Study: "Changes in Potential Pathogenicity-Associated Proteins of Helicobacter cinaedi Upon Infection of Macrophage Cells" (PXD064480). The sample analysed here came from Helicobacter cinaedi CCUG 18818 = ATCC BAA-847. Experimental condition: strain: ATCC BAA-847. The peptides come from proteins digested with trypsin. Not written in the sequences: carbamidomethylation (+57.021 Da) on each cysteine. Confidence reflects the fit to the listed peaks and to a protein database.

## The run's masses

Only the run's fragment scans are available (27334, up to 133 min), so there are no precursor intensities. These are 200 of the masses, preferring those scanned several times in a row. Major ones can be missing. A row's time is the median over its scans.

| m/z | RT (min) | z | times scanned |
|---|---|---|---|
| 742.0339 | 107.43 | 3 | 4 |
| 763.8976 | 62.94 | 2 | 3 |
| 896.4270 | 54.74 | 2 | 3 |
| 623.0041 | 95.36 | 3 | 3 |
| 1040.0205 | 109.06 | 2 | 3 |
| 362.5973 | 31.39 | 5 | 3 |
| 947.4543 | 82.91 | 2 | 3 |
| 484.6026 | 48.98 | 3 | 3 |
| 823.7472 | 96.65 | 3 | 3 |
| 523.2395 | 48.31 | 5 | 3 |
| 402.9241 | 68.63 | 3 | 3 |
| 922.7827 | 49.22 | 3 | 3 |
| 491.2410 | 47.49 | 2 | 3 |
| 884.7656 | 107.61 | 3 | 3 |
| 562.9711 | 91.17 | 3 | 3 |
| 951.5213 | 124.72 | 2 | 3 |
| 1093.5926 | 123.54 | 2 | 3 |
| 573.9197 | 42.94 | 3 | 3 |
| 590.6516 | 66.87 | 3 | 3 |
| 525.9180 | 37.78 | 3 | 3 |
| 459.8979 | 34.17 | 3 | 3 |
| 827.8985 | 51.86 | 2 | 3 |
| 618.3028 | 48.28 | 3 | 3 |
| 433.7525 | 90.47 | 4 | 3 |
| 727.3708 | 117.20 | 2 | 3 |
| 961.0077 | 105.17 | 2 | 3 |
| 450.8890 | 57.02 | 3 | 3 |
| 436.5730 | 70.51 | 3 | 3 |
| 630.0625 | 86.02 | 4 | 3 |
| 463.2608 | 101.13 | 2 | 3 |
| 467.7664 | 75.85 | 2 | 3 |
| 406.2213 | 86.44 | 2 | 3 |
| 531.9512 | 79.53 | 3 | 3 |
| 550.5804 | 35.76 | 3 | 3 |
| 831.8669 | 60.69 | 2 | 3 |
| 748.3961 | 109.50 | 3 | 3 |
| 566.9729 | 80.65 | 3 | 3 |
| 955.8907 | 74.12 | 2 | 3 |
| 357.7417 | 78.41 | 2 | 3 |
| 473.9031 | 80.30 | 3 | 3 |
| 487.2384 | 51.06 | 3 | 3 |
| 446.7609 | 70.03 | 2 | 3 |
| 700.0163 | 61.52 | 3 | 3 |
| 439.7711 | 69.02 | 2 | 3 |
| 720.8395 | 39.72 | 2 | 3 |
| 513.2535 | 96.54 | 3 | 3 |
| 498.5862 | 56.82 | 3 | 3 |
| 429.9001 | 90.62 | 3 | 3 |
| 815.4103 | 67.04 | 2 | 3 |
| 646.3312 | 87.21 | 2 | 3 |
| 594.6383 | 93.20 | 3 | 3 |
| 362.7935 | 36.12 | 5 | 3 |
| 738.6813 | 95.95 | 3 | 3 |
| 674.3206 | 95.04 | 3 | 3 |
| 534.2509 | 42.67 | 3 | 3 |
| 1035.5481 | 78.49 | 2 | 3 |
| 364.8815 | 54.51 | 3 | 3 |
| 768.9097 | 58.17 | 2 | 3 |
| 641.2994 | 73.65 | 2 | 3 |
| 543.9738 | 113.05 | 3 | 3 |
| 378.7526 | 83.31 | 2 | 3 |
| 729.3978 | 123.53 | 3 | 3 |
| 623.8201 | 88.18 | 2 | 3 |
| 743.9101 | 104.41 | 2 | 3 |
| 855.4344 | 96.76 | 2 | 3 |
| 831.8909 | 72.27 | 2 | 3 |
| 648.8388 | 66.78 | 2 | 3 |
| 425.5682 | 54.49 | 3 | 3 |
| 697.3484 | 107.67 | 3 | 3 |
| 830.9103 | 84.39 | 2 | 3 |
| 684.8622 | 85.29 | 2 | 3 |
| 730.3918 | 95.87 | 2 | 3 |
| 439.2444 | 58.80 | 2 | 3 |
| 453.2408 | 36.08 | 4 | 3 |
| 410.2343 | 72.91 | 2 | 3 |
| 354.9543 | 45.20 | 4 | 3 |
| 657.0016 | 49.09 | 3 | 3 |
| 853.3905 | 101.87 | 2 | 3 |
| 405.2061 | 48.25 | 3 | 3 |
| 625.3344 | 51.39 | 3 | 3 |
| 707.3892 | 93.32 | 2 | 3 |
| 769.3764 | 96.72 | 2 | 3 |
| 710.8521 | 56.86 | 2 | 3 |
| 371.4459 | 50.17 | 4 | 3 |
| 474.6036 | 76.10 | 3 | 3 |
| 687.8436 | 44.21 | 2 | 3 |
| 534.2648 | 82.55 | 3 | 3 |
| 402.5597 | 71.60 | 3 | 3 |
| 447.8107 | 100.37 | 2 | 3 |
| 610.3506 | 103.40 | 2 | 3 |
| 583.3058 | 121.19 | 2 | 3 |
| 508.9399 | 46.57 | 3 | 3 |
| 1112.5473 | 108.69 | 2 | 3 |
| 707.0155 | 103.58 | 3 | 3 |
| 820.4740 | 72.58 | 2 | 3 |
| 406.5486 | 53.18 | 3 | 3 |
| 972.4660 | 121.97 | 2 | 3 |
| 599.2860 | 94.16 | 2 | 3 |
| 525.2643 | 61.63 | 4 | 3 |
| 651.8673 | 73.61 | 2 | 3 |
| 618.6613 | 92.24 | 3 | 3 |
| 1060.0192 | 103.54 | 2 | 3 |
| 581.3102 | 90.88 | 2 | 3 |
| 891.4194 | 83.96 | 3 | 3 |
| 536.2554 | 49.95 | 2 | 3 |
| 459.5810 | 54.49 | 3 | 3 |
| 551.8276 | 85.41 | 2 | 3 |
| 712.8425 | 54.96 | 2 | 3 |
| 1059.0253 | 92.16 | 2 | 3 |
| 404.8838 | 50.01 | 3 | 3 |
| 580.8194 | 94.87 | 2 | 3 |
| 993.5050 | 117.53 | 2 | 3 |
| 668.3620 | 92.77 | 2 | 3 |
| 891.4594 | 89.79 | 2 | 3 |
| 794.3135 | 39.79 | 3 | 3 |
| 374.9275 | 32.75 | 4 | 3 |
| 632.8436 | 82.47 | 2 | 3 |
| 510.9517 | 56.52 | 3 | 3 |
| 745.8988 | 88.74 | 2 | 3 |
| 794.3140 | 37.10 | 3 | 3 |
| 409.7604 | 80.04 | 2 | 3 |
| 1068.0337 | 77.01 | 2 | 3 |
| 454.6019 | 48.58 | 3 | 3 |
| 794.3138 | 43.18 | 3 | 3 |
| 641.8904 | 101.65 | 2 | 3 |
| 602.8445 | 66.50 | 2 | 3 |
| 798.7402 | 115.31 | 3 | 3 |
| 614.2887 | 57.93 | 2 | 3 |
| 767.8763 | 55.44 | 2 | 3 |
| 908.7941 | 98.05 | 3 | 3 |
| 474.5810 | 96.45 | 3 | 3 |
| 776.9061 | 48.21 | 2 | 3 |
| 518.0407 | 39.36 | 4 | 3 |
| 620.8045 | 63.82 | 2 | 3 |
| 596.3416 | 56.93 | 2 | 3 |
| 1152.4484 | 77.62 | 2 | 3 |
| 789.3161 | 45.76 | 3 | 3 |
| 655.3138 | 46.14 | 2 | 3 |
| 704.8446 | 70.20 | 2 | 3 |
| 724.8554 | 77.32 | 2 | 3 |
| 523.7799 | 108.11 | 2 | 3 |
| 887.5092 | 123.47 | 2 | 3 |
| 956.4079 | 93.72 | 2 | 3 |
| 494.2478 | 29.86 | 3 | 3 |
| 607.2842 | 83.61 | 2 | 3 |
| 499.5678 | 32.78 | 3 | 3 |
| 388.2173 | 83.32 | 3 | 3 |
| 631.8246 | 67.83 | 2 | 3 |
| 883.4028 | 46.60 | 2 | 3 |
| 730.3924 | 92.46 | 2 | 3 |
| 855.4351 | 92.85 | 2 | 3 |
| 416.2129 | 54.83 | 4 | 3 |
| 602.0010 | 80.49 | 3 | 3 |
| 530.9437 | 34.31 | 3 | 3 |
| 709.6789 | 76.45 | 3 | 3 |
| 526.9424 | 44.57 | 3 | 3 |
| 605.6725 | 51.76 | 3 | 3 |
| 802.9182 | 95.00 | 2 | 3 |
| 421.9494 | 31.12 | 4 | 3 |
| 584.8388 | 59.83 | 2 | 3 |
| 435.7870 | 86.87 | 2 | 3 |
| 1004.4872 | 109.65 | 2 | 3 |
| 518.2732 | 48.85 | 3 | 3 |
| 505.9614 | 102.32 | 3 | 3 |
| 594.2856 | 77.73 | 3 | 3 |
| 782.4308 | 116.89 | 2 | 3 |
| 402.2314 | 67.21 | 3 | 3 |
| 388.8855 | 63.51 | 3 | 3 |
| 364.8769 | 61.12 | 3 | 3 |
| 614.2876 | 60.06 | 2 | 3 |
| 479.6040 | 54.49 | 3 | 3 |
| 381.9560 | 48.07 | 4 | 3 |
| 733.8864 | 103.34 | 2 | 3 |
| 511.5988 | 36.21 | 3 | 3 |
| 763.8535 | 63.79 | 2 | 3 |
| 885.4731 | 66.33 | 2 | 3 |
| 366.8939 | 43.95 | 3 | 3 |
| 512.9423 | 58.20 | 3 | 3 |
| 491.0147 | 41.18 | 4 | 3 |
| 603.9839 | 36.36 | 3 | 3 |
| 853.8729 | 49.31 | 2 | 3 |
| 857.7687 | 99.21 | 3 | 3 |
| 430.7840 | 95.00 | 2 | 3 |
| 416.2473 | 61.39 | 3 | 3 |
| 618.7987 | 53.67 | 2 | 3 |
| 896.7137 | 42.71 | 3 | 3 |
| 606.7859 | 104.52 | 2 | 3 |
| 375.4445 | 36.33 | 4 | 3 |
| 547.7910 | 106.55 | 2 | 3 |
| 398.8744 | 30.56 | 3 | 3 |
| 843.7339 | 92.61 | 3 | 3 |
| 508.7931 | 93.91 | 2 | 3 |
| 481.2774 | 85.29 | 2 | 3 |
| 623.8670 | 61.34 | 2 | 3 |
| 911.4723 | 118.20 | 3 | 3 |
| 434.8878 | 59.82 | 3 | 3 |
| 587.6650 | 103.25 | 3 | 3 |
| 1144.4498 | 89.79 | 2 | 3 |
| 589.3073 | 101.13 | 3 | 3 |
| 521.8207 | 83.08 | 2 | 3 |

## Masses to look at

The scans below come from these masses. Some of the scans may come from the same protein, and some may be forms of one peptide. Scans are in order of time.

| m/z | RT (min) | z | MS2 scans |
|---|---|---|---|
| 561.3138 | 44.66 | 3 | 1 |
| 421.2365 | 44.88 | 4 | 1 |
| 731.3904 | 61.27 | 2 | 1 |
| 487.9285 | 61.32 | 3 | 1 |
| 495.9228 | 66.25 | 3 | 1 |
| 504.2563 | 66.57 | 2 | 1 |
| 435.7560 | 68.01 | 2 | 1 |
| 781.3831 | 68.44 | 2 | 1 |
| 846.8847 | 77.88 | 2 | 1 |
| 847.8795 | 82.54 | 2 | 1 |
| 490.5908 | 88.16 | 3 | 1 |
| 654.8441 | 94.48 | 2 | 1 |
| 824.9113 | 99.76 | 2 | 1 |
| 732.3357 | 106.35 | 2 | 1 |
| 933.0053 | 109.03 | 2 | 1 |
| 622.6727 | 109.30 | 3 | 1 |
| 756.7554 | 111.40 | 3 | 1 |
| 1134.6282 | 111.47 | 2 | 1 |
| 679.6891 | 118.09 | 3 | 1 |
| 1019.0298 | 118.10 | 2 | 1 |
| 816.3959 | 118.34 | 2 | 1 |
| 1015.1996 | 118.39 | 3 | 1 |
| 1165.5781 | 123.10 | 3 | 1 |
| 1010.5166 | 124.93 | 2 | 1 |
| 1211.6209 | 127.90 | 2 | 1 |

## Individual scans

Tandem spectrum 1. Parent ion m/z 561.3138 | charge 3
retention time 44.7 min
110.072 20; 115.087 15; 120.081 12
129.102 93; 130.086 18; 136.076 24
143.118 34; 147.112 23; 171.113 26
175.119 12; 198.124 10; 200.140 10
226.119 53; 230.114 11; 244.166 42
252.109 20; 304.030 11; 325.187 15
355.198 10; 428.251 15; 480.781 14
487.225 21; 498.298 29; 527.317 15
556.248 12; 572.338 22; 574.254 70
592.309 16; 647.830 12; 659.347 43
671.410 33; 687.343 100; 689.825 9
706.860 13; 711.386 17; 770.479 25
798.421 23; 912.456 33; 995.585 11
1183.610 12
Explained peaks: 147.112 (y1); 244.166 (y2); 572.338 (y5); 671.410 (y6); 770.479 (y7); 995.585 (y9); 498.298 (y9++); 487.225 (b4); 574.254 (b5); 687.343 (b6); 912.456 (b8); 129.102 (y1-H2O); 130.086 (y1-NH3); 355.198 (y3-H2O); 556.248 (b5-H2O); 659.347 (a6); 143.118 (int VA-CO); 171.113 (int VA); 198.124 (int PQ-CO); 200.140 (int AK); 226.119 (int PQ); 325.187 (int PQV); 428.251 (int VAKE)
Best candidate: NRTDSIPQVVAKEPK
Estimated probability: 99%
From: Zinc protease (HCBAA847_1215, A0AAI8MNB7)

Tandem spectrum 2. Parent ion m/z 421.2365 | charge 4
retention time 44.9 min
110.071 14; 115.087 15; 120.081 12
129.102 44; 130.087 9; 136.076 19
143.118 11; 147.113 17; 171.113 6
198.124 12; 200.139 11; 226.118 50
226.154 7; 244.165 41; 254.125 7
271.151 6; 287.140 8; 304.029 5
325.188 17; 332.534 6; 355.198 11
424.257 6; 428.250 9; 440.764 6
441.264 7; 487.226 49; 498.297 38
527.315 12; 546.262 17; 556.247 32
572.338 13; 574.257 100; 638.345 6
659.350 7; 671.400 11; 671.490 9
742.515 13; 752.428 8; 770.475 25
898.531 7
The same neutral mass as scan 1, in a different charge state and at about the same time. The peaks in common include that scan's b4, b5, y1, y2, y5, y7 and y9++.
Explained peaks: 147.113 (y1); 244.165 (y2); 572.338 (y5); 770.475 (y7); 898.531 (y8); 498.297 (y9++); 332.534 (y9+++); 271.151 (b2); 487.226 (b4); 574.257 (b5); 129.102 (y1-H2O); 130.087 (y1-NH3); 226.154 (y2-H2O); 355.198 (y3-H2O); 440.764 (y8-H2O++); 254.125 (b2-NH3); 556.247 (b5-H2O); 546.262 (a5); 143.118 (int VA-CO); 171.113 (int VA); 198.124 (int PQ-CO); 200.139 (int AK); 226.118 (int PQ); 325.188 (int PQV); 424.257 (int PQVV); 428.250 (int VAKE); 441.264 (y8-H2O++ M+1)
Best candidate: NRTDSIPQVVAKEPK
Estimated probability: 99%
From: Zinc protease (HCBAA847_1215, A0AAI8MNB7)

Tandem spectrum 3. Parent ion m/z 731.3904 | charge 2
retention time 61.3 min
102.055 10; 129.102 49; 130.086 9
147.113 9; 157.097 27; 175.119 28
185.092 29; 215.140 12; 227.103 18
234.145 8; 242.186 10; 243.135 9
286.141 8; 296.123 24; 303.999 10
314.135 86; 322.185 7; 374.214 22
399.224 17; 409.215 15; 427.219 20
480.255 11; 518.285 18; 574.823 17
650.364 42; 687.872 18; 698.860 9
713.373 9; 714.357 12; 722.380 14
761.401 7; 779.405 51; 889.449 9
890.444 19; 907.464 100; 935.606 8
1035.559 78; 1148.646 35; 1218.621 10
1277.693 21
Explained peaks: 175.119 (y1); 322.185 (y2); 409.215 (y3); 480.255 (y4); 650.364 (y6); 779.405 (y7); 907.464 (y8); 1035.559 (y9); 518.285 (y9++); 1148.646 (y10); 574.823 (y10++); 1277.693 (y11); 687.872 (y12++); 185.092 (b2); 314.135 (b3); 427.219 (b4); 761.401 (y7-H2O); 889.449 (y8-H2O); 890.444 (y8-NH3); 296.123 (b3-H2O); 157.097 (a2); 286.141 (a3); 399.224 (a4); 722.380 (precursor-H2O++); 215.140 (int EL-CO); 227.103 (int PE); 242.186 (int LK); 243.135 (int EL); 102.055 (immonium E)
Best candidate: SPELKQEGLASFR
Estimated probability: 99%
From: Uncharacterized protein (HCBAA847_2178, A0AAI8MPK1)

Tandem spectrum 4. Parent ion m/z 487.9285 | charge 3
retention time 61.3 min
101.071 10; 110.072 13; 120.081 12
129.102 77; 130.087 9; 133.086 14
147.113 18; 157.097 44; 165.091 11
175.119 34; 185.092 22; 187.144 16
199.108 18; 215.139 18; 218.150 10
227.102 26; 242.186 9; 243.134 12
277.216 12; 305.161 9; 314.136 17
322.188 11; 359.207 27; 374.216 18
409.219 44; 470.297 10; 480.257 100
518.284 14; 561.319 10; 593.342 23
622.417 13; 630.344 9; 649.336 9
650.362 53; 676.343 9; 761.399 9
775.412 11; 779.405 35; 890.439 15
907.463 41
Same neutral mass as scan 3, in a different charge state and at about the same time. The peaks in common include that scan's y1, y2, y3, y4, y6, y7, y8 and y9++.
Explained peaks: 175.119 (y1); 322.188 (y2); 409.219 (y3); 480.257 (y4); 593.342 (y5); 650.362 (y6); 779.405 (y7); 907.463 (y8); 518.284 (y9++); 185.092 (b2); 314.136 (b3); 305.161 (y2-NH3); 761.399 (y7-H2O); 890.439 (y8-NH3); 630.344 (y11-H2O++); 157.097 (a2); 199.108 (int PE-CO); 215.139 (int EL-CO); 227.102 (int PE); 242.186 (int LK); 243.134 (int EL); 101.071 (immonium Q); 120.081 (immonium F)
Best candidate: SPELKQEGLASFR
Estimated probability: 99%
From: Uncharacterized protein (HCBAA847_2178, A0AAI8MPK1)

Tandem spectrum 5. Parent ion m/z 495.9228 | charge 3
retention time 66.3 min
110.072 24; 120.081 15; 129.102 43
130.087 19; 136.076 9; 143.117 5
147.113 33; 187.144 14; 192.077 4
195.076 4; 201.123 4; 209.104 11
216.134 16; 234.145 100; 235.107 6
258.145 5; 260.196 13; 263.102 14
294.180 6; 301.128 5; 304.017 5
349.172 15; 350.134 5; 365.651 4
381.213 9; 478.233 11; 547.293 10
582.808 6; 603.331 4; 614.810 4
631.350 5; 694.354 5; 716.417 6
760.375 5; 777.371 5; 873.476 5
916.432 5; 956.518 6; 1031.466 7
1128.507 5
Explained peaks: 147.113 (y1); 294.180 (y2); 381.213 (y3); 631.350 (y5); 873.476 (y7); 614.810 (y10++); 258.145 (b3); 129.102 (y1-H2O); 130.087 (y1-NH3); 956.518 (y8-CH4SO); 582.808 (y10-CH4SO++); 110.072 (immonium H); 120.081 (immonium F)
Best candidate: SGIAHM(+15.99)LEHLSFK
Estimated probability: 99%
From: Zinc protease (HCBAA847_1215, A0AAI8MNB7)

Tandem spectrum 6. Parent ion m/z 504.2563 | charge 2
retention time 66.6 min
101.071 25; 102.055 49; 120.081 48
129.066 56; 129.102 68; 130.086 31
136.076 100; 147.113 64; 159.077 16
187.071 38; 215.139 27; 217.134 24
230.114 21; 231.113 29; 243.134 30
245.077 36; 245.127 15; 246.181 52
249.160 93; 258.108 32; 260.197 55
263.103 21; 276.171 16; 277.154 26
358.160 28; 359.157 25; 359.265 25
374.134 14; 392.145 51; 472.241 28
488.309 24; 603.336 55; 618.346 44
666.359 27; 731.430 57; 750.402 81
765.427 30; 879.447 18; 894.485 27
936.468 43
Explained peaks: 147.113 (y1); 246.181 (y2); 359.265 (y3); 488.309 (y4); 603.336 (y5); 750.402 (y6); 879.447 (y7); 936.468 (y8); 129.066 (b2); 258.108 (b3); 129.102 (y1-H2O); 130.086 (y1-NH3); 101.071 (a2); 230.114 (a3); 358.160 (int DEI); 374.134 (int EFD-H2O); 392.145 (int EFD); 102.055 (immonium E); 120.081 (immonium F)
Best candidate: AGEFDEIVK
Estimated probability: 99%
From: Zinc protease (HCBAA847_1215, A0AAI8MNB7)

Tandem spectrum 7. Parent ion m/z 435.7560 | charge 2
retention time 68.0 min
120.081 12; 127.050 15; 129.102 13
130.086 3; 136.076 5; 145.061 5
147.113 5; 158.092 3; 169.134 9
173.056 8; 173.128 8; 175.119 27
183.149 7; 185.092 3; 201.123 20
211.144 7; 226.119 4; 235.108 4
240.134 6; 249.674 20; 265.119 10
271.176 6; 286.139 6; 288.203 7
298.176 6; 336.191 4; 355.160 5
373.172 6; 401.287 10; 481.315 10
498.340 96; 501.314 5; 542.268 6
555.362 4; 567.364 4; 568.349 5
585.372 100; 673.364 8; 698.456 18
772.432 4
Explained peaks: 175.119 (y1); 288.203 (y2); 401.287 (y3); 498.340 (y4); 249.674 (y4++); 585.372 (y5); 698.456 (y6); 173.056 (b2); 286.139 (b3); 373.172 (b4); 158.092 (y1-NH3); 271.176 (y2-NH3); 481.315 (y4-NH3); 567.364 (y5-H2O); 568.349 (y5-NH3); 355.160 (b4-H2O); 145.061 (a2); 173.128 (int IS-CO); 183.149 (int PL-CO); 185.092 (int SP); 201.123 (int IS); 211.144 (int PL); 298.176 (int ISP)
Best candidate: GDISPLLR
Estimated probability: 99%
From: Zinc protease (HCBAA847_1215, A0AAI8MNB7)

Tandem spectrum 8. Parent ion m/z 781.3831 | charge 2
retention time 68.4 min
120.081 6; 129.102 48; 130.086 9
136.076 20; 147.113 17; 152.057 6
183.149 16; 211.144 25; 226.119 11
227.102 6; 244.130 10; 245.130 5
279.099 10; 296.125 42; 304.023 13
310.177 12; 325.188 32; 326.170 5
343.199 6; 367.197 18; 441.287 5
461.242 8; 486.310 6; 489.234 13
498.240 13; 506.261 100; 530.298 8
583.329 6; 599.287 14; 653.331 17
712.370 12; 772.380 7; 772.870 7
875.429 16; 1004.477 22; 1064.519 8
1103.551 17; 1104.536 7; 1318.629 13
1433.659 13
Explained peaks: 147.113 (y1); 310.177 (y2); 367.197 (y3); 498.240 (y4); 599.287 (y5); 712.370 (y6); 875.429 (y7); 1004.477 (y8); 1103.551 (y9); 1318.629 (y11); 1433.659 (y12); 244.130 (b2); 1064.519 (b9); 129.102 (y1-H2O); 130.086 (y1-NH3); 226.119 (b2-H2O); 227.102 (b2-NH3); 772.380 (precursor-H2O++); 772.870 (precursor-NH3++); 136.076 (immonium Y)
Best candidate: KDSQVEYLTMGYK
Estimated probability: 99%
From: Zinc protease (HCBAA847_1215, A0AAI8MNB7)

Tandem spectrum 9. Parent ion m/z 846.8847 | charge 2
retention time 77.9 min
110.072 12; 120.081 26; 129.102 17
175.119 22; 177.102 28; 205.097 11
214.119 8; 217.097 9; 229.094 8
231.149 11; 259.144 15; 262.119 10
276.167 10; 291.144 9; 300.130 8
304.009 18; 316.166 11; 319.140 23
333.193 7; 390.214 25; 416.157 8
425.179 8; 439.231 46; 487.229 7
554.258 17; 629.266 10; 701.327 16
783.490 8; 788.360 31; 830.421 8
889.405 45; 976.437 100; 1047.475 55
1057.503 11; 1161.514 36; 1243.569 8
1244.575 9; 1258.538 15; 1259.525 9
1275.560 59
Explained peaks: 175.119 (y1); 276.167 (y2); 439.231 (y3); 554.258 (y4); 701.327 (y5); 788.360 (y6); 889.405 (y7); 976.437 (y8); 1047.475 (y9); 1161.514 (y10); 1275.560 (y11); 205.097 (b2); 262.119 (b3); 319.140 (b4); 1258.538 (y11-NH3); 629.266 (b7-NH3); 177.102 (a2); 291.144 (a4); 214.119 (int VN); 229.094 (int NN); 300.130 (int NNA); 120.081 (immonium F)
Best candidate: GFGGVNNASTSFDYTR
Estimated probability: 99%
From: Zinc protease (HCBAA847_1215, A0AAI8MNB7)

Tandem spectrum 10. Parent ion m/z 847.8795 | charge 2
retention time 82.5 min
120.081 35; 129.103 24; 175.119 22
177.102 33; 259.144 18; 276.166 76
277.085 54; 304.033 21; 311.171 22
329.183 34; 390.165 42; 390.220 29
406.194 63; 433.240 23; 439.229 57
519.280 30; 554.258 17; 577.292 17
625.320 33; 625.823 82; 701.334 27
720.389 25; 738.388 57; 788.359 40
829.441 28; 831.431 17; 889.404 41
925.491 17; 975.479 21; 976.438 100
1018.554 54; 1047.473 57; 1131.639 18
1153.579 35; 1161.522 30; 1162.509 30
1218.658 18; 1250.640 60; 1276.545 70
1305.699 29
Explained peaks: 175.119 (y1); 276.166 (y2); 439.229 (y3); 554.258 (y4); 701.334 (y5); 788.359 (y6); 889.404 (y7); 976.438 (y8); 1047.473 (y9); 1161.522 (y10); 1276.545 (y11); 259.144 (y2-NH3); 177.102 (a2); 120.081 (immonium F)
Best candidate: GFGGVN(+0.98)NASTSFDYTR isolated at M+1
Estimated probability: 50%
Runners-up: GFGGVNN(+0.98)ASTSFDYTR isolated at M+1 (40%)
From: Zinc protease (HCBAA847_1215, A0AAI8MNB7)

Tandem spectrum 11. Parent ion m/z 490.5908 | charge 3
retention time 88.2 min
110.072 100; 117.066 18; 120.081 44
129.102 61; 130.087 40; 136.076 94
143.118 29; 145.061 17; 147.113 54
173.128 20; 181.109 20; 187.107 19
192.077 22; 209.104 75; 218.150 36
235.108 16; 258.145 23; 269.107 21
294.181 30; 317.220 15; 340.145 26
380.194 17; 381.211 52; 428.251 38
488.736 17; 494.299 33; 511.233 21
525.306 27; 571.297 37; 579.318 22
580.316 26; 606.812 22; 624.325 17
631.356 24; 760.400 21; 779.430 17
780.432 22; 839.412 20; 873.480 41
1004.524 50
Against scan 5, the neutral mass is about 16.00 Da lighter. Recurring here: scan 5's b3, y1, y2, y3, y5 and y7. Moved by the same mass, divided by the ion's charge: scan 5's y10++ to 606.812.
Explained peaks: 147.113 (y1); 294.181 (y2); 381.211 (y3); 494.299 (y4); 631.356 (y5); 760.400 (y6); 873.480 (y7); 1004.524 (y8); 571.297 (y9++); 606.812 (y10++); 145.061 (b2); 258.145 (b3); 839.412 (b8); 488.736 (b9++); 129.102 (y1-H2O); 130.087 (y1-NH3); 117.066 (a2); 181.109 (int AH-CO); 209.104 (int AH); 235.108 (int SF); 269.107 (int HM); 340.145 (int AHM); 380.194 (int LEH); 511.233 (int HMLE); 110.072 (immonium H); 120.081 (immonium F)
Best candidate: SGIAHMLEHLSFK
Estimated probability: 99%
From: Zinc protease (HCBAA847_1215, A0AAI8MNB7)

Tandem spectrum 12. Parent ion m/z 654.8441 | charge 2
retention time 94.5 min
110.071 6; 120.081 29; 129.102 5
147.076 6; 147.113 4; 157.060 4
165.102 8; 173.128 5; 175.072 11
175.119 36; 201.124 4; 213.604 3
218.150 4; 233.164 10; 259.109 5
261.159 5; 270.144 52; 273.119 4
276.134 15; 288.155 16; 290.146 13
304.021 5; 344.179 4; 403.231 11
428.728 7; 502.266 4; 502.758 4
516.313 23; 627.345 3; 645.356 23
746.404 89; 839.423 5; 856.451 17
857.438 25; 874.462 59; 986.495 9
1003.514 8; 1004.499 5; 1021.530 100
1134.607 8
Explained peaks: 175.119 (y1); 290.146 (y2); 403.231 (y3); 516.313 (y4); 645.356 (y5); 746.404 (y6); 874.462 (y7); 1021.530 (y8); 1134.607 (y9); 175.072 (b2); 288.155 (b3); 273.119 (y2-NH3); 627.345 (y5-H2O); 856.451 (y7-H2O); 857.438 (y7-NH3); 428.728 (y7-H2O++); 1003.514 (y8-H2O); 1004.499 (y8-NH3); 502.266 (y8-H2O++); 502.758 (y8-NH3++); 157.060 (b2-H2O); 270.144 (b3-H2O); 147.076 (a2); 173.128 (int SI-CO); 201.124 (int SI); 233.164 (int IF-CO); 261.159 (int IF); 276.134 (int FQ); 344.179 (int TEL); 120.081 (immonium F)
Best candidate: SSIFQTELIDR
Estimated probability: 99%
From: Zinc protease (HCBAA847_1215, A0AAI8MNB7)

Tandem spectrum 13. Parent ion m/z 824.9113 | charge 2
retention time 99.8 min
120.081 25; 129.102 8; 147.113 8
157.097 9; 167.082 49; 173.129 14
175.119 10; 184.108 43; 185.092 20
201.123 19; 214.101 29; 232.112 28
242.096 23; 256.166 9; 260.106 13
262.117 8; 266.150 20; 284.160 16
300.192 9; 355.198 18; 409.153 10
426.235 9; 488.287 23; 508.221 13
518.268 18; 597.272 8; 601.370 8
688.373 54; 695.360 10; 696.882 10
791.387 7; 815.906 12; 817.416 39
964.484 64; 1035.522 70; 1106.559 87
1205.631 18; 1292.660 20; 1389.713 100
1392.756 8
Explained peaks: 175.119 (y1); 518.268 (y4); 688.373 (y6); 817.416 (y7); 964.484 (y8); 1035.522 (y9); 1106.559 (y10); 1205.631 (y11); 1292.660 (y12); 1389.713 (y13); 695.360 (y13++); 260.106 (b2); 242.096 (b2-H2O); 597.272 (b6-NH3); 232.112 (a2); 815.906 (precursor-H2O++); 157.097 (int PS-CO); 167.082 (int PS-H2O); 173.129 (int LS-CO); 185.092 (int PS); 201.123 (int LS); 266.150 (int PSV-H2O); 284.160 (int PSV); 355.198 (int PSVA); 426.235 (int PSVAA); 120.081 (immonium F)
Best candidate: QMPSVAAFEGLSQQR
Estimated probability: 99%
From: Uncharacterized protein (HCBAA847_2178, A0AAI8MPK1)

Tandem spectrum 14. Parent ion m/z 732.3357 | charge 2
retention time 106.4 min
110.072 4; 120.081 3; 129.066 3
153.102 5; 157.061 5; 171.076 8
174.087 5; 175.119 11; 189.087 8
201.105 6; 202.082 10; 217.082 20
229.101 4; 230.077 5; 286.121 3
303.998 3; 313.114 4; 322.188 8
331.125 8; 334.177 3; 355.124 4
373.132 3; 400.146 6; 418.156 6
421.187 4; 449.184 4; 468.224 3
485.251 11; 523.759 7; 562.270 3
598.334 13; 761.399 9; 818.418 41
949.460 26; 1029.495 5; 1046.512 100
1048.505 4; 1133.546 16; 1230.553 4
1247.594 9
Explained peaks: 175.119 (y1); 322.188 (y2); 485.251 (y3); 598.334 (y4); 761.399 (y5); 818.418 (y6); 949.460 (y7); 1046.512 (y8); 523.759 (y8++); 1133.546 (y9); 1247.594 (y10); 217.082 (b2); 331.125 (b3); 418.156 (b4); 468.224 (y3-NH3); 1029.495 (y8-NH3); 1230.553 (y10-NH3); 313.114 (b3-H2O); 400.146 (b4-H2O); 189.087 (a2); 174.087 (int NS-CO); 201.105 (int PM-CO); 202.082 (int NS); 229.101 (int PM); 230.077 (int DN); 286.121 (int PMG); 334.177 (int GYL); 449.184 (int PMGY); 562.270 (int PMGYL); 120.081 (immonium F)
Best candidate: TDNSPMGYLYFR
Estimated probability: 99%
From: Zinc protease (HCBAA847_1215, A0AAI8MNB7)

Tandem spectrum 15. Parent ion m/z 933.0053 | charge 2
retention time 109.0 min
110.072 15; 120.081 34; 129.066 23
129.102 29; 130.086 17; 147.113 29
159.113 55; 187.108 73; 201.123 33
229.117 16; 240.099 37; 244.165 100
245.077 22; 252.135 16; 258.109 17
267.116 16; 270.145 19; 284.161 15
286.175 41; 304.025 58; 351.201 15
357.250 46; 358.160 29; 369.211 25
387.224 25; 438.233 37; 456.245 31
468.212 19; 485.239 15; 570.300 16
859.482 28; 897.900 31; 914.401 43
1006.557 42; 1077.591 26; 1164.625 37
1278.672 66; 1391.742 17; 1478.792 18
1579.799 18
Explained peaks: 147.113 (y1); 244.165 (y2); 357.250 (y3); 859.482 (y8); 1006.557 (y9); 1077.591 (y10); 1164.625 (y11); 1278.672 (y12); 1391.742 (y13); 1478.792 (y14); 187.108 (b2); 286.175 (b3); 387.224 (b4); 129.102 (y1-H2O); 130.086 (y1-NH3); 369.211 (b4-H2O); 456.245 (b5-H2O); 159.113 (a2); 201.123 (int VT); 120.081 (immonium F)
Best candidate: SVVTSINSAFSTQSVLPK
Estimated probability: 99%
From: Zinc protease (HCBAA847_1215, A0AAI8MNB7)

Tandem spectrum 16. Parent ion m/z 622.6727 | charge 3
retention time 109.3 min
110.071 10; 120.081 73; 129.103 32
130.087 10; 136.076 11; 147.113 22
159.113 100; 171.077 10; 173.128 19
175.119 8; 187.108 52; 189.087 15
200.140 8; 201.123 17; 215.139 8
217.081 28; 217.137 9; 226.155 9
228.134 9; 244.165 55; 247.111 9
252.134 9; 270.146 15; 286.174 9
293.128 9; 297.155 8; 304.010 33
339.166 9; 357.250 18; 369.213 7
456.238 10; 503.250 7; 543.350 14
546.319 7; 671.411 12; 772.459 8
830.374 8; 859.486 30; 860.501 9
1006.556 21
Explained peaks: 147.113 (y1); 244.165 (y2); 357.250 (y3); 543.350 (y5); 671.411 (y6); 772.459 (y7); 859.486 (y8); 1006.556 (y9); 187.108 (b2); 286.174 (b3); 129.103 (y1-H2O); 130.087 (y1-NH3); 226.155 (y2-H2O); 369.213 (b4-H2O); 159.113 (a2); 171.077 (int TS-H2O); 173.128 (int VT-CO); 189.087 (int TS); 200.140 (int IN-CO); 201.123 (int VT); 228.134 (int IN); 120.081 (immonium F)
Best candidate: SVVTSINSAFSTQSVLPK isolated at M+1
Estimated probability: 99%
From: Zinc protease (HCBAA847_1215, A0AAI8MNB7)

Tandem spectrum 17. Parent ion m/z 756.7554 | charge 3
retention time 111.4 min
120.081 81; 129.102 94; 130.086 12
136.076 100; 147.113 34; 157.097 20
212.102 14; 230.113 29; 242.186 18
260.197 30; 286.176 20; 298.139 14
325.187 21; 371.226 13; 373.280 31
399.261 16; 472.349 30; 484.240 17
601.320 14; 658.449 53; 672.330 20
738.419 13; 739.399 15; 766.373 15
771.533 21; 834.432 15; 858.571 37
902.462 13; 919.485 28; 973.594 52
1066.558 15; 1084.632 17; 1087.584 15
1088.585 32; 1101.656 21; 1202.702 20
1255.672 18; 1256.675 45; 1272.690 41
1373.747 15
Explained peaks: 147.113 (y1); 260.197 (y2); 373.280 (y3); 472.349 (y4); 658.449 (y6); 771.533 (y7); 858.571 (y8); 973.594 (y9); 1101.656 (y10); 1202.702 (y11); 242.186 (b2); 371.226 (b3); 919.485 (b8); 1066.558 (b9); 129.102 (y1-H2O); 130.086 (y1-NH3); 1084.632 (y10-NH3); 738.419 (b7-H2O); 739.399 (b7-NH3); 902.462 (b8-NH3); 212.102 (int TQ-H2O); 230.113 (int TQ); 286.176 (int SVV); 399.261 (int LSVV); 120.081 (immonium F); 136.076 (immonium Y)
Best candidate: IKEVANTYFTQDSLSVVILK
Estimated probability: 99%
From: Zinc protease (HCBAA847_1215, A0AAI8MNB7)

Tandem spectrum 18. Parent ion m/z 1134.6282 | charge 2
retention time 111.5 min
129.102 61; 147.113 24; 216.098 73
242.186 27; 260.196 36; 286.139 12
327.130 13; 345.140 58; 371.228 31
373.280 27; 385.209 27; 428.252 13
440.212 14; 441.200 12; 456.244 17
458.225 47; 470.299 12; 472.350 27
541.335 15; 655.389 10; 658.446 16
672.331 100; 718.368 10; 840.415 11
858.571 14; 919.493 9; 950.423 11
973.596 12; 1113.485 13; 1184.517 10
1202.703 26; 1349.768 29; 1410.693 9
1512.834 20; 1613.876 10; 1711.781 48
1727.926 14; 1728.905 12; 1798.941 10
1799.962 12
Same neutral mass as scan 17, in a different charge state and at about the same time. The peaks in common include that scan's y1, y2, y3, y4, y6, y8, y9 and y11.
Explained peaks: 147.113 (y1); 260.196 (y2); 373.280 (y3); 472.350 (y4); 658.446 (y6); 858.571 (y8); 973.596 (y9); 1202.703 (y11); 1349.768 (y12); 1512.834 (y13); 1613.876 (y14); 1727.926 (y15); 1798.941 (y16); 242.186 (b2); 371.228 (b3); 470.299 (b4); 541.335 (b5); 655.389 (b6); 919.493 (b8); 1410.693 (b12); 129.102 (y1-H2O); 840.415 (b15-H2O++); 216.098 (int NT); 327.130 (int TQD-H2O); 345.140 (int TQD); 428.252 (int KEVA)
Best candidate: IKEVANTYFTQDSLSVVILK
Estimated probability: 99%
From: Zinc protease (HCBAA847_1215, A0AAI8MNB7)

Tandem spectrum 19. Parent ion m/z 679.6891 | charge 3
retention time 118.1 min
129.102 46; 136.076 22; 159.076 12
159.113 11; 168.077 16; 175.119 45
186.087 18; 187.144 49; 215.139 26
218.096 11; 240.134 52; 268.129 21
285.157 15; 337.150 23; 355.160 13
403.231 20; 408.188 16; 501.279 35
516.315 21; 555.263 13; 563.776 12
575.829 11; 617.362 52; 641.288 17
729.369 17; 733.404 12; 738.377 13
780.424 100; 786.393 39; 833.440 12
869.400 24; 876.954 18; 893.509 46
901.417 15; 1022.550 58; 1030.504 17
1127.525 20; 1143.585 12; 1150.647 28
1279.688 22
Explained peaks: 175.119 (y1); 403.231 (y3); 516.315 (y4); 617.362 (y5); 780.424 (y6); 893.509 (y7); 1022.550 (y8); 1150.647 (y9); 575.829 (y9++); 1279.688 (y10); 733.404 (y12++); 833.440 (y14++); 876.954 (y15++); 186.087 (b2); 285.157 (b3); 168.077 (b2-H2O); 268.129 (b3-NH3); 355.160 (b4-NH3); 641.288 (b7-H2O); 869.400 (b9-H2O); 1127.525 (b11-NH3); 563.776 (b11-H2O++); 159.076 (int SA); 187.144 (int TI-CO); 215.139 (int TI); 136.076 (immonium Y)
Best candidate: QGVSAESVEKEIYTILDR
Estimated probability: 99%
From: Zinc protease (HCBAA847_1215, A0AAI8MNB7)

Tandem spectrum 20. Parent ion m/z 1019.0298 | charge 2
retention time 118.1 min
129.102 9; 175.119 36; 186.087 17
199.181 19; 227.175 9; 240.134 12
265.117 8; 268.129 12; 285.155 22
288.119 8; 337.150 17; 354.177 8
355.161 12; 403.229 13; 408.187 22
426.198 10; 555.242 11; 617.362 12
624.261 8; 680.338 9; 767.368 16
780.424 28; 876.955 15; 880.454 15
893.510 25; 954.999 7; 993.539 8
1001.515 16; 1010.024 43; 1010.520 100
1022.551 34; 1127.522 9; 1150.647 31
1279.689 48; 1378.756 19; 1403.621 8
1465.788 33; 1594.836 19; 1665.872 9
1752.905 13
The same neutral mass as scan 19, at another charge and at about the same time. Recurring here: that scan's y3, y5, y6, y7, y8, y9, y10 and y15++.
Explained peaks: 175.119 (y1); 403.229 (y3); 617.362 (y5); 780.424 (y6); 893.510 (y7); 1022.551 (y8); 1150.647 (y9); 1279.689 (y10); 1378.756 (y11); 1465.788 (y12); 1594.836 (y13); 1665.872 (y14); 1752.905 (y15); 876.955 (y15++); 954.999 (y17++); 186.087 (b2); 285.155 (b3); 268.129 (b3-NH3); 354.177 (b4-H2O); 355.161 (b4-NH3); 426.198 (b5-NH3); 555.242 (b6-NH3); 1127.522 (b11-NH3); 1010.024 (precursor-H2O++); 1010.520 (precursor-NH3++); 199.181 (int IL-CO); 227.175 (int IL); 265.117 (int YT); 288.119 (int SAE)
Best candidate: QGVSAESVEKEIYTILDR
Estimated probability: 99%
From: Zinc protease (HCBAA847_1215, A0AAI8MNB7)

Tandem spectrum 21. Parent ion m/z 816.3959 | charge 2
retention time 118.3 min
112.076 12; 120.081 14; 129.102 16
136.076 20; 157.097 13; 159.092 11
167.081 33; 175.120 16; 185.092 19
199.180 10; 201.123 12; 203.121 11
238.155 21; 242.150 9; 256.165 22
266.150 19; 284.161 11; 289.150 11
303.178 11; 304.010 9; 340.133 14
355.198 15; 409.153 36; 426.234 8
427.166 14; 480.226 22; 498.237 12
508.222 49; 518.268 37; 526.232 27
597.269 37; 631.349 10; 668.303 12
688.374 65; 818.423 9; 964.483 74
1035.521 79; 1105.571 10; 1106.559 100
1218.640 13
Relative to scan 13, this peptide measures about 17.03 Da lighter. Recurring here: that scan's y1, y4, y6, y8, y9 and y10.
Explained peaks: 175.120 (y1); 303.178 (y2); 518.268 (y4); 631.349 (y5); 688.374 (y6); 964.483 (y8); 1035.521 (y9); 1106.559 (y10); 340.133 (b3); 427.166 (b4); 526.232 (b5); 597.269 (b6); 668.303 (b7); 409.153 (b4-H2O); 508.222 (b5-H2O); 498.237 (a5); 157.097 (int PS-CO); 167.081 (int PS-H2O); 185.092 (int PS); 201.123 (int LS); 242.150 (int VAA); 266.150 (int PSV-H2O); 284.161 (int PSV); 355.198 (int PSVA); 426.234 (int PSVAA); 120.081 (immonium F)
Best candidate: (-17.03)-QMPSVAAFEGLSQQR
Estimated probability: 99%
From: Uncharacterized protein (HCBAA847_2178, A0AAI8MPK1)

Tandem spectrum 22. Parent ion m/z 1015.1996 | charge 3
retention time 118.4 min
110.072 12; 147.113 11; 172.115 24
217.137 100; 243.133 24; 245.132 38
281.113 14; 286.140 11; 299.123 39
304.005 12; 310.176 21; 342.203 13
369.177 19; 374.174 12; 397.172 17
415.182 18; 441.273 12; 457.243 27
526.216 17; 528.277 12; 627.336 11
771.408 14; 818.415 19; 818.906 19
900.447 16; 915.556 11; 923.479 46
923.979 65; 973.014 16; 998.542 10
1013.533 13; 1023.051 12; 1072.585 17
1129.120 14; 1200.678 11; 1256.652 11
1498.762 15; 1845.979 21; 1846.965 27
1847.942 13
Explained peaks: nothing assigned
Best candidate: unknown

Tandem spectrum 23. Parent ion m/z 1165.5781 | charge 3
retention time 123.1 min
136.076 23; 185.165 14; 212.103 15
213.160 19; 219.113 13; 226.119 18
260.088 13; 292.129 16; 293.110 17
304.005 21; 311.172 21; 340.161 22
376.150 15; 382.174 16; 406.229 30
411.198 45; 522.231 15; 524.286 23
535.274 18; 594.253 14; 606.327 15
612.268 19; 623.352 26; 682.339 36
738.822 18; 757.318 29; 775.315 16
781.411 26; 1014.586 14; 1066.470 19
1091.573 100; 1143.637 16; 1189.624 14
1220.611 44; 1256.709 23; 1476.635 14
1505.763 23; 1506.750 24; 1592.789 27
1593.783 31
Explained peaks: 406.229 (y4); 535.274 (y5); 682.339 (y6); 781.411 (y7); 1091.573 (y10); 1220.611 (y11); 1505.763 (y14); 1592.789 (y15); 219.113 (b2); 382.174 (b3); 612.268 (b5); 775.315 (b6); 1066.470 (b8); 1476.635 (b12); 594.253 (b5-H2O); 757.318 (b6-H2O); 185.165 (int IV-CO); 212.103 (int PN); 213.160 (int IV); 226.119 (int QP); 260.088 (int SGD); 292.129 (int YQ); 311.172 (int PNV); 340.161 (int PQN); 411.198 (int PQNA); 524.286 (int PQNAI); 623.352 (int PQNAIV); 136.076 (immonium Y); 1593.783 (y15 M+1)
Best candidate: AFYETYYQPQNAIVLVSGDIEPNVVFESATK isolated at M+2
Estimated probability: 90%
From: Zinc protease (HCBAA847_1215, A0AAI8MNB7)

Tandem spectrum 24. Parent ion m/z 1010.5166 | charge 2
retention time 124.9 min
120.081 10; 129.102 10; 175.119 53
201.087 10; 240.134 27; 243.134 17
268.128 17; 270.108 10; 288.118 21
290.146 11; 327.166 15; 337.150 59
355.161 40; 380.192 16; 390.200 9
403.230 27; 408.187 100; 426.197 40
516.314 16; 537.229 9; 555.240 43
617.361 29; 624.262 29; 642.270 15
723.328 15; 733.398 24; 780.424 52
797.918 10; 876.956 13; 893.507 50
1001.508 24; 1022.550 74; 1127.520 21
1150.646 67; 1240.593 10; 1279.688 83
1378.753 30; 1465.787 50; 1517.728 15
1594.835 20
Against scan 20, the neutral mass is about 17.03 Da lighter. Shared peaks include scan 20's y7, y8, y9, y10, y11, y12, y13 and y15++. Moved by the same mass: that scan's b3 to 268.128.
Explained peaks: 175.119 (y1); 290.146 (y2); 403.230 (y3); 516.314 (y4); 617.361 (y5); 780.424 (y6); 893.507 (y7); 1022.550 (y8); 1150.646 (y9); 1279.688 (y10); 1378.753 (y11); 1465.787 (y12); 733.398 (y12++); 1594.835 (y13); 797.918 (y13++); 876.956 (y15++); 268.128 (b3); 355.161 (b4); 426.197 (b5); 555.240 (b6); 642.270 (b7); 1127.520 (b11); 1240.593 (b12); 337.150 (b4-H2O); 408.187 (b5-H2O); 537.229 (b6-H2O); 624.262 (b7-H2O); 723.328 (b8-H2O); 240.134 (a3); 327.166 (a4); 1001.508 (precursor-H2O++); 201.087 (int AE); 243.134 (int EI); 270.108 (int SAE-H2O); 288.118 (int SAE)
Best candidate: (-17.03)-QGVSAESVEKEIYTILDR
Estimated probability: 99%
From: Zinc protease (HCBAA847_1215, A0AAI8MNB7)

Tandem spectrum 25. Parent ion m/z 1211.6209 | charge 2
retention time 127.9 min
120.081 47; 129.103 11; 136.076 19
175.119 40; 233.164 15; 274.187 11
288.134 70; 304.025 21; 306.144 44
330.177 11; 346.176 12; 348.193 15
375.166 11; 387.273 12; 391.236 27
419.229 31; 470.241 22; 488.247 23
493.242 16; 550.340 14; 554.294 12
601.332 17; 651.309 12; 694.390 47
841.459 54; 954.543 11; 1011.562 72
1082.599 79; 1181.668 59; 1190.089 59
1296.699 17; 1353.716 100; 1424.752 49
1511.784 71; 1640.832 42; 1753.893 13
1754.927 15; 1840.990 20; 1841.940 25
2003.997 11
Explained peaks: 175.119 (y1); 274.187 (y2); 387.273 (y3); 550.340 (y4); 694.390 (y6); 841.459 (y7); 954.543 (y8); 1011.562 (y9); 1082.599 (y10); 1181.668 (y11); 1296.699 (y12); 1353.716 (y13); 1424.752 (y14); 1511.784 (y15); 1640.832 (y16); 1753.893 (y17); 2003.997 (y19); 306.144 (b3); 419.229 (b4); 288.134 (b3-H2O); 651.309 (b6-H2O); 391.236 (a4); 348.193 (int SFI); 120.081 (immonium F); 136.076 (immonium Y)
Best candidate: ASFIYSLESAGDVAGLFGSYLVR
Estimated probability: 99%
From: Zinc protease (HCBAA847_1215, A0AAI8MNB7)

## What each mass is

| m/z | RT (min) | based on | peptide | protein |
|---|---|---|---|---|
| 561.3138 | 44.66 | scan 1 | NRTDSIPQVVAKEPK | Zinc protease (A0AAI8MNB7) |
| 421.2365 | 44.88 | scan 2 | NRTDSIPQVVAKEPK | Zinc protease (A0AAI8MNB7) |
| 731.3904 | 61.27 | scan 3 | SPELKQEGLASFR | Uncharacterized protein (A0AAI8MPK1) |
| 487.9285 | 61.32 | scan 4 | SPELKQEGLASFR | Uncharacterized protein (A0AAI8MPK1) |
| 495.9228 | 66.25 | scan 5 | SGIAHM(+15.99)LEHLSFK | Zinc protease (A0AAI8MNB7) |
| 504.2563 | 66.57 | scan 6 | AGEFDEIVK | Zinc protease (A0AAI8MNB7) |
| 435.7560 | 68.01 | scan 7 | GDISPLLR | Zinc protease (A0AAI8MNB7) |
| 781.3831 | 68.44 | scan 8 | KDSQVEYLTMGYK | Zinc protease (A0AAI8MNB7) |
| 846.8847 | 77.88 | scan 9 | GFGGVNNASTSFDYTR | Zinc protease (A0AAI8MNB7) |
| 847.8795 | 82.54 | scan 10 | GFGGVN(+0.98)NASTSFDYTR isolated at M+1 (uncertain) | Zinc protease (A0AAI8MNB7) |
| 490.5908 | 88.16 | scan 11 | SGIAHMLEHLSFK | Zinc protease (A0AAI8MNB7) |
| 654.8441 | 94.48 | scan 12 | SSIFQTELIDR | Zinc protease (A0AAI8MNB7) |
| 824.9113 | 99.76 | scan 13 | QMPSVAAFEGLSQQR | Uncharacterized protein (A0AAI8MPK1) |
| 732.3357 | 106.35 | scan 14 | TDNSPMGYLYFR | Zinc protease (A0AAI8MNB7) |
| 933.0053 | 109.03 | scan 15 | SVVTSINSAFSTQSVLPK | Zinc protease (A0AAI8MNB7) |
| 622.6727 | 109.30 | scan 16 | SVVTSINSAFSTQSVLPK isolated at M+1 | Zinc protease (A0AAI8MNB7) |
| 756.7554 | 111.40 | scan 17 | IKEVANTYFTQDSLSVVILK | Zinc protease (A0AAI8MNB7) |
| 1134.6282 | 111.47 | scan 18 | IKEVANTYFTQDSLSVVILK | Zinc protease (A0AAI8MNB7) |
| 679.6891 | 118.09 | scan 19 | QGVSAESVEKEIYTILDR | Zinc protease (A0AAI8MNB7) |
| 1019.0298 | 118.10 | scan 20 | QGVSAESVEKEIYTILDR | Zinc protease (A0AAI8MNB7) |
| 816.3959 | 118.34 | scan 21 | (-17.03)-QMPSVAAFEGLSQQR | Uncharacterized protein (A0AAI8MPK1) |
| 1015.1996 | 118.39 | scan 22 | unknown | - |
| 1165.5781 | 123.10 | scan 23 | AFYETYYQPQNAIVLVSGDIEPNVVFESATK isolated at M+2 | Zinc protease (A0AAI8MNB7) |
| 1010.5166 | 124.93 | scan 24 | (-17.03)-QGVSAESVEKEIYTILDR | Zinc protease (A0AAI8MNB7) |
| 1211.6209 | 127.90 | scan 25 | ASFIYSLESAGDVAGLFGSYLVR | Zinc protease (A0AAI8MNB7) |

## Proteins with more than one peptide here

- Scans 1, 2, 5, 6, 7, 8, 9, 10, 11, 12, 14, 15, 16, 17, 18, 19, 20, 23, 24 and 25: 13 peptides of Zinc protease (HCBAA847_1215, A0AAI8MNB7). These scans cover residues 2-19, 61-73, 80-104, 150-161, 193-223, 230-244, 255-267, 291-301, 329-346, 366-396 and 409-428 of its 431 residues.
- Scans 3, 4, 13 and 21: 2 peptides of Uncharacterized protein (HCBAA847_2178, A0AAI8MPK1). These scans cover residues 153-165 and 176-190 of its 206 residues.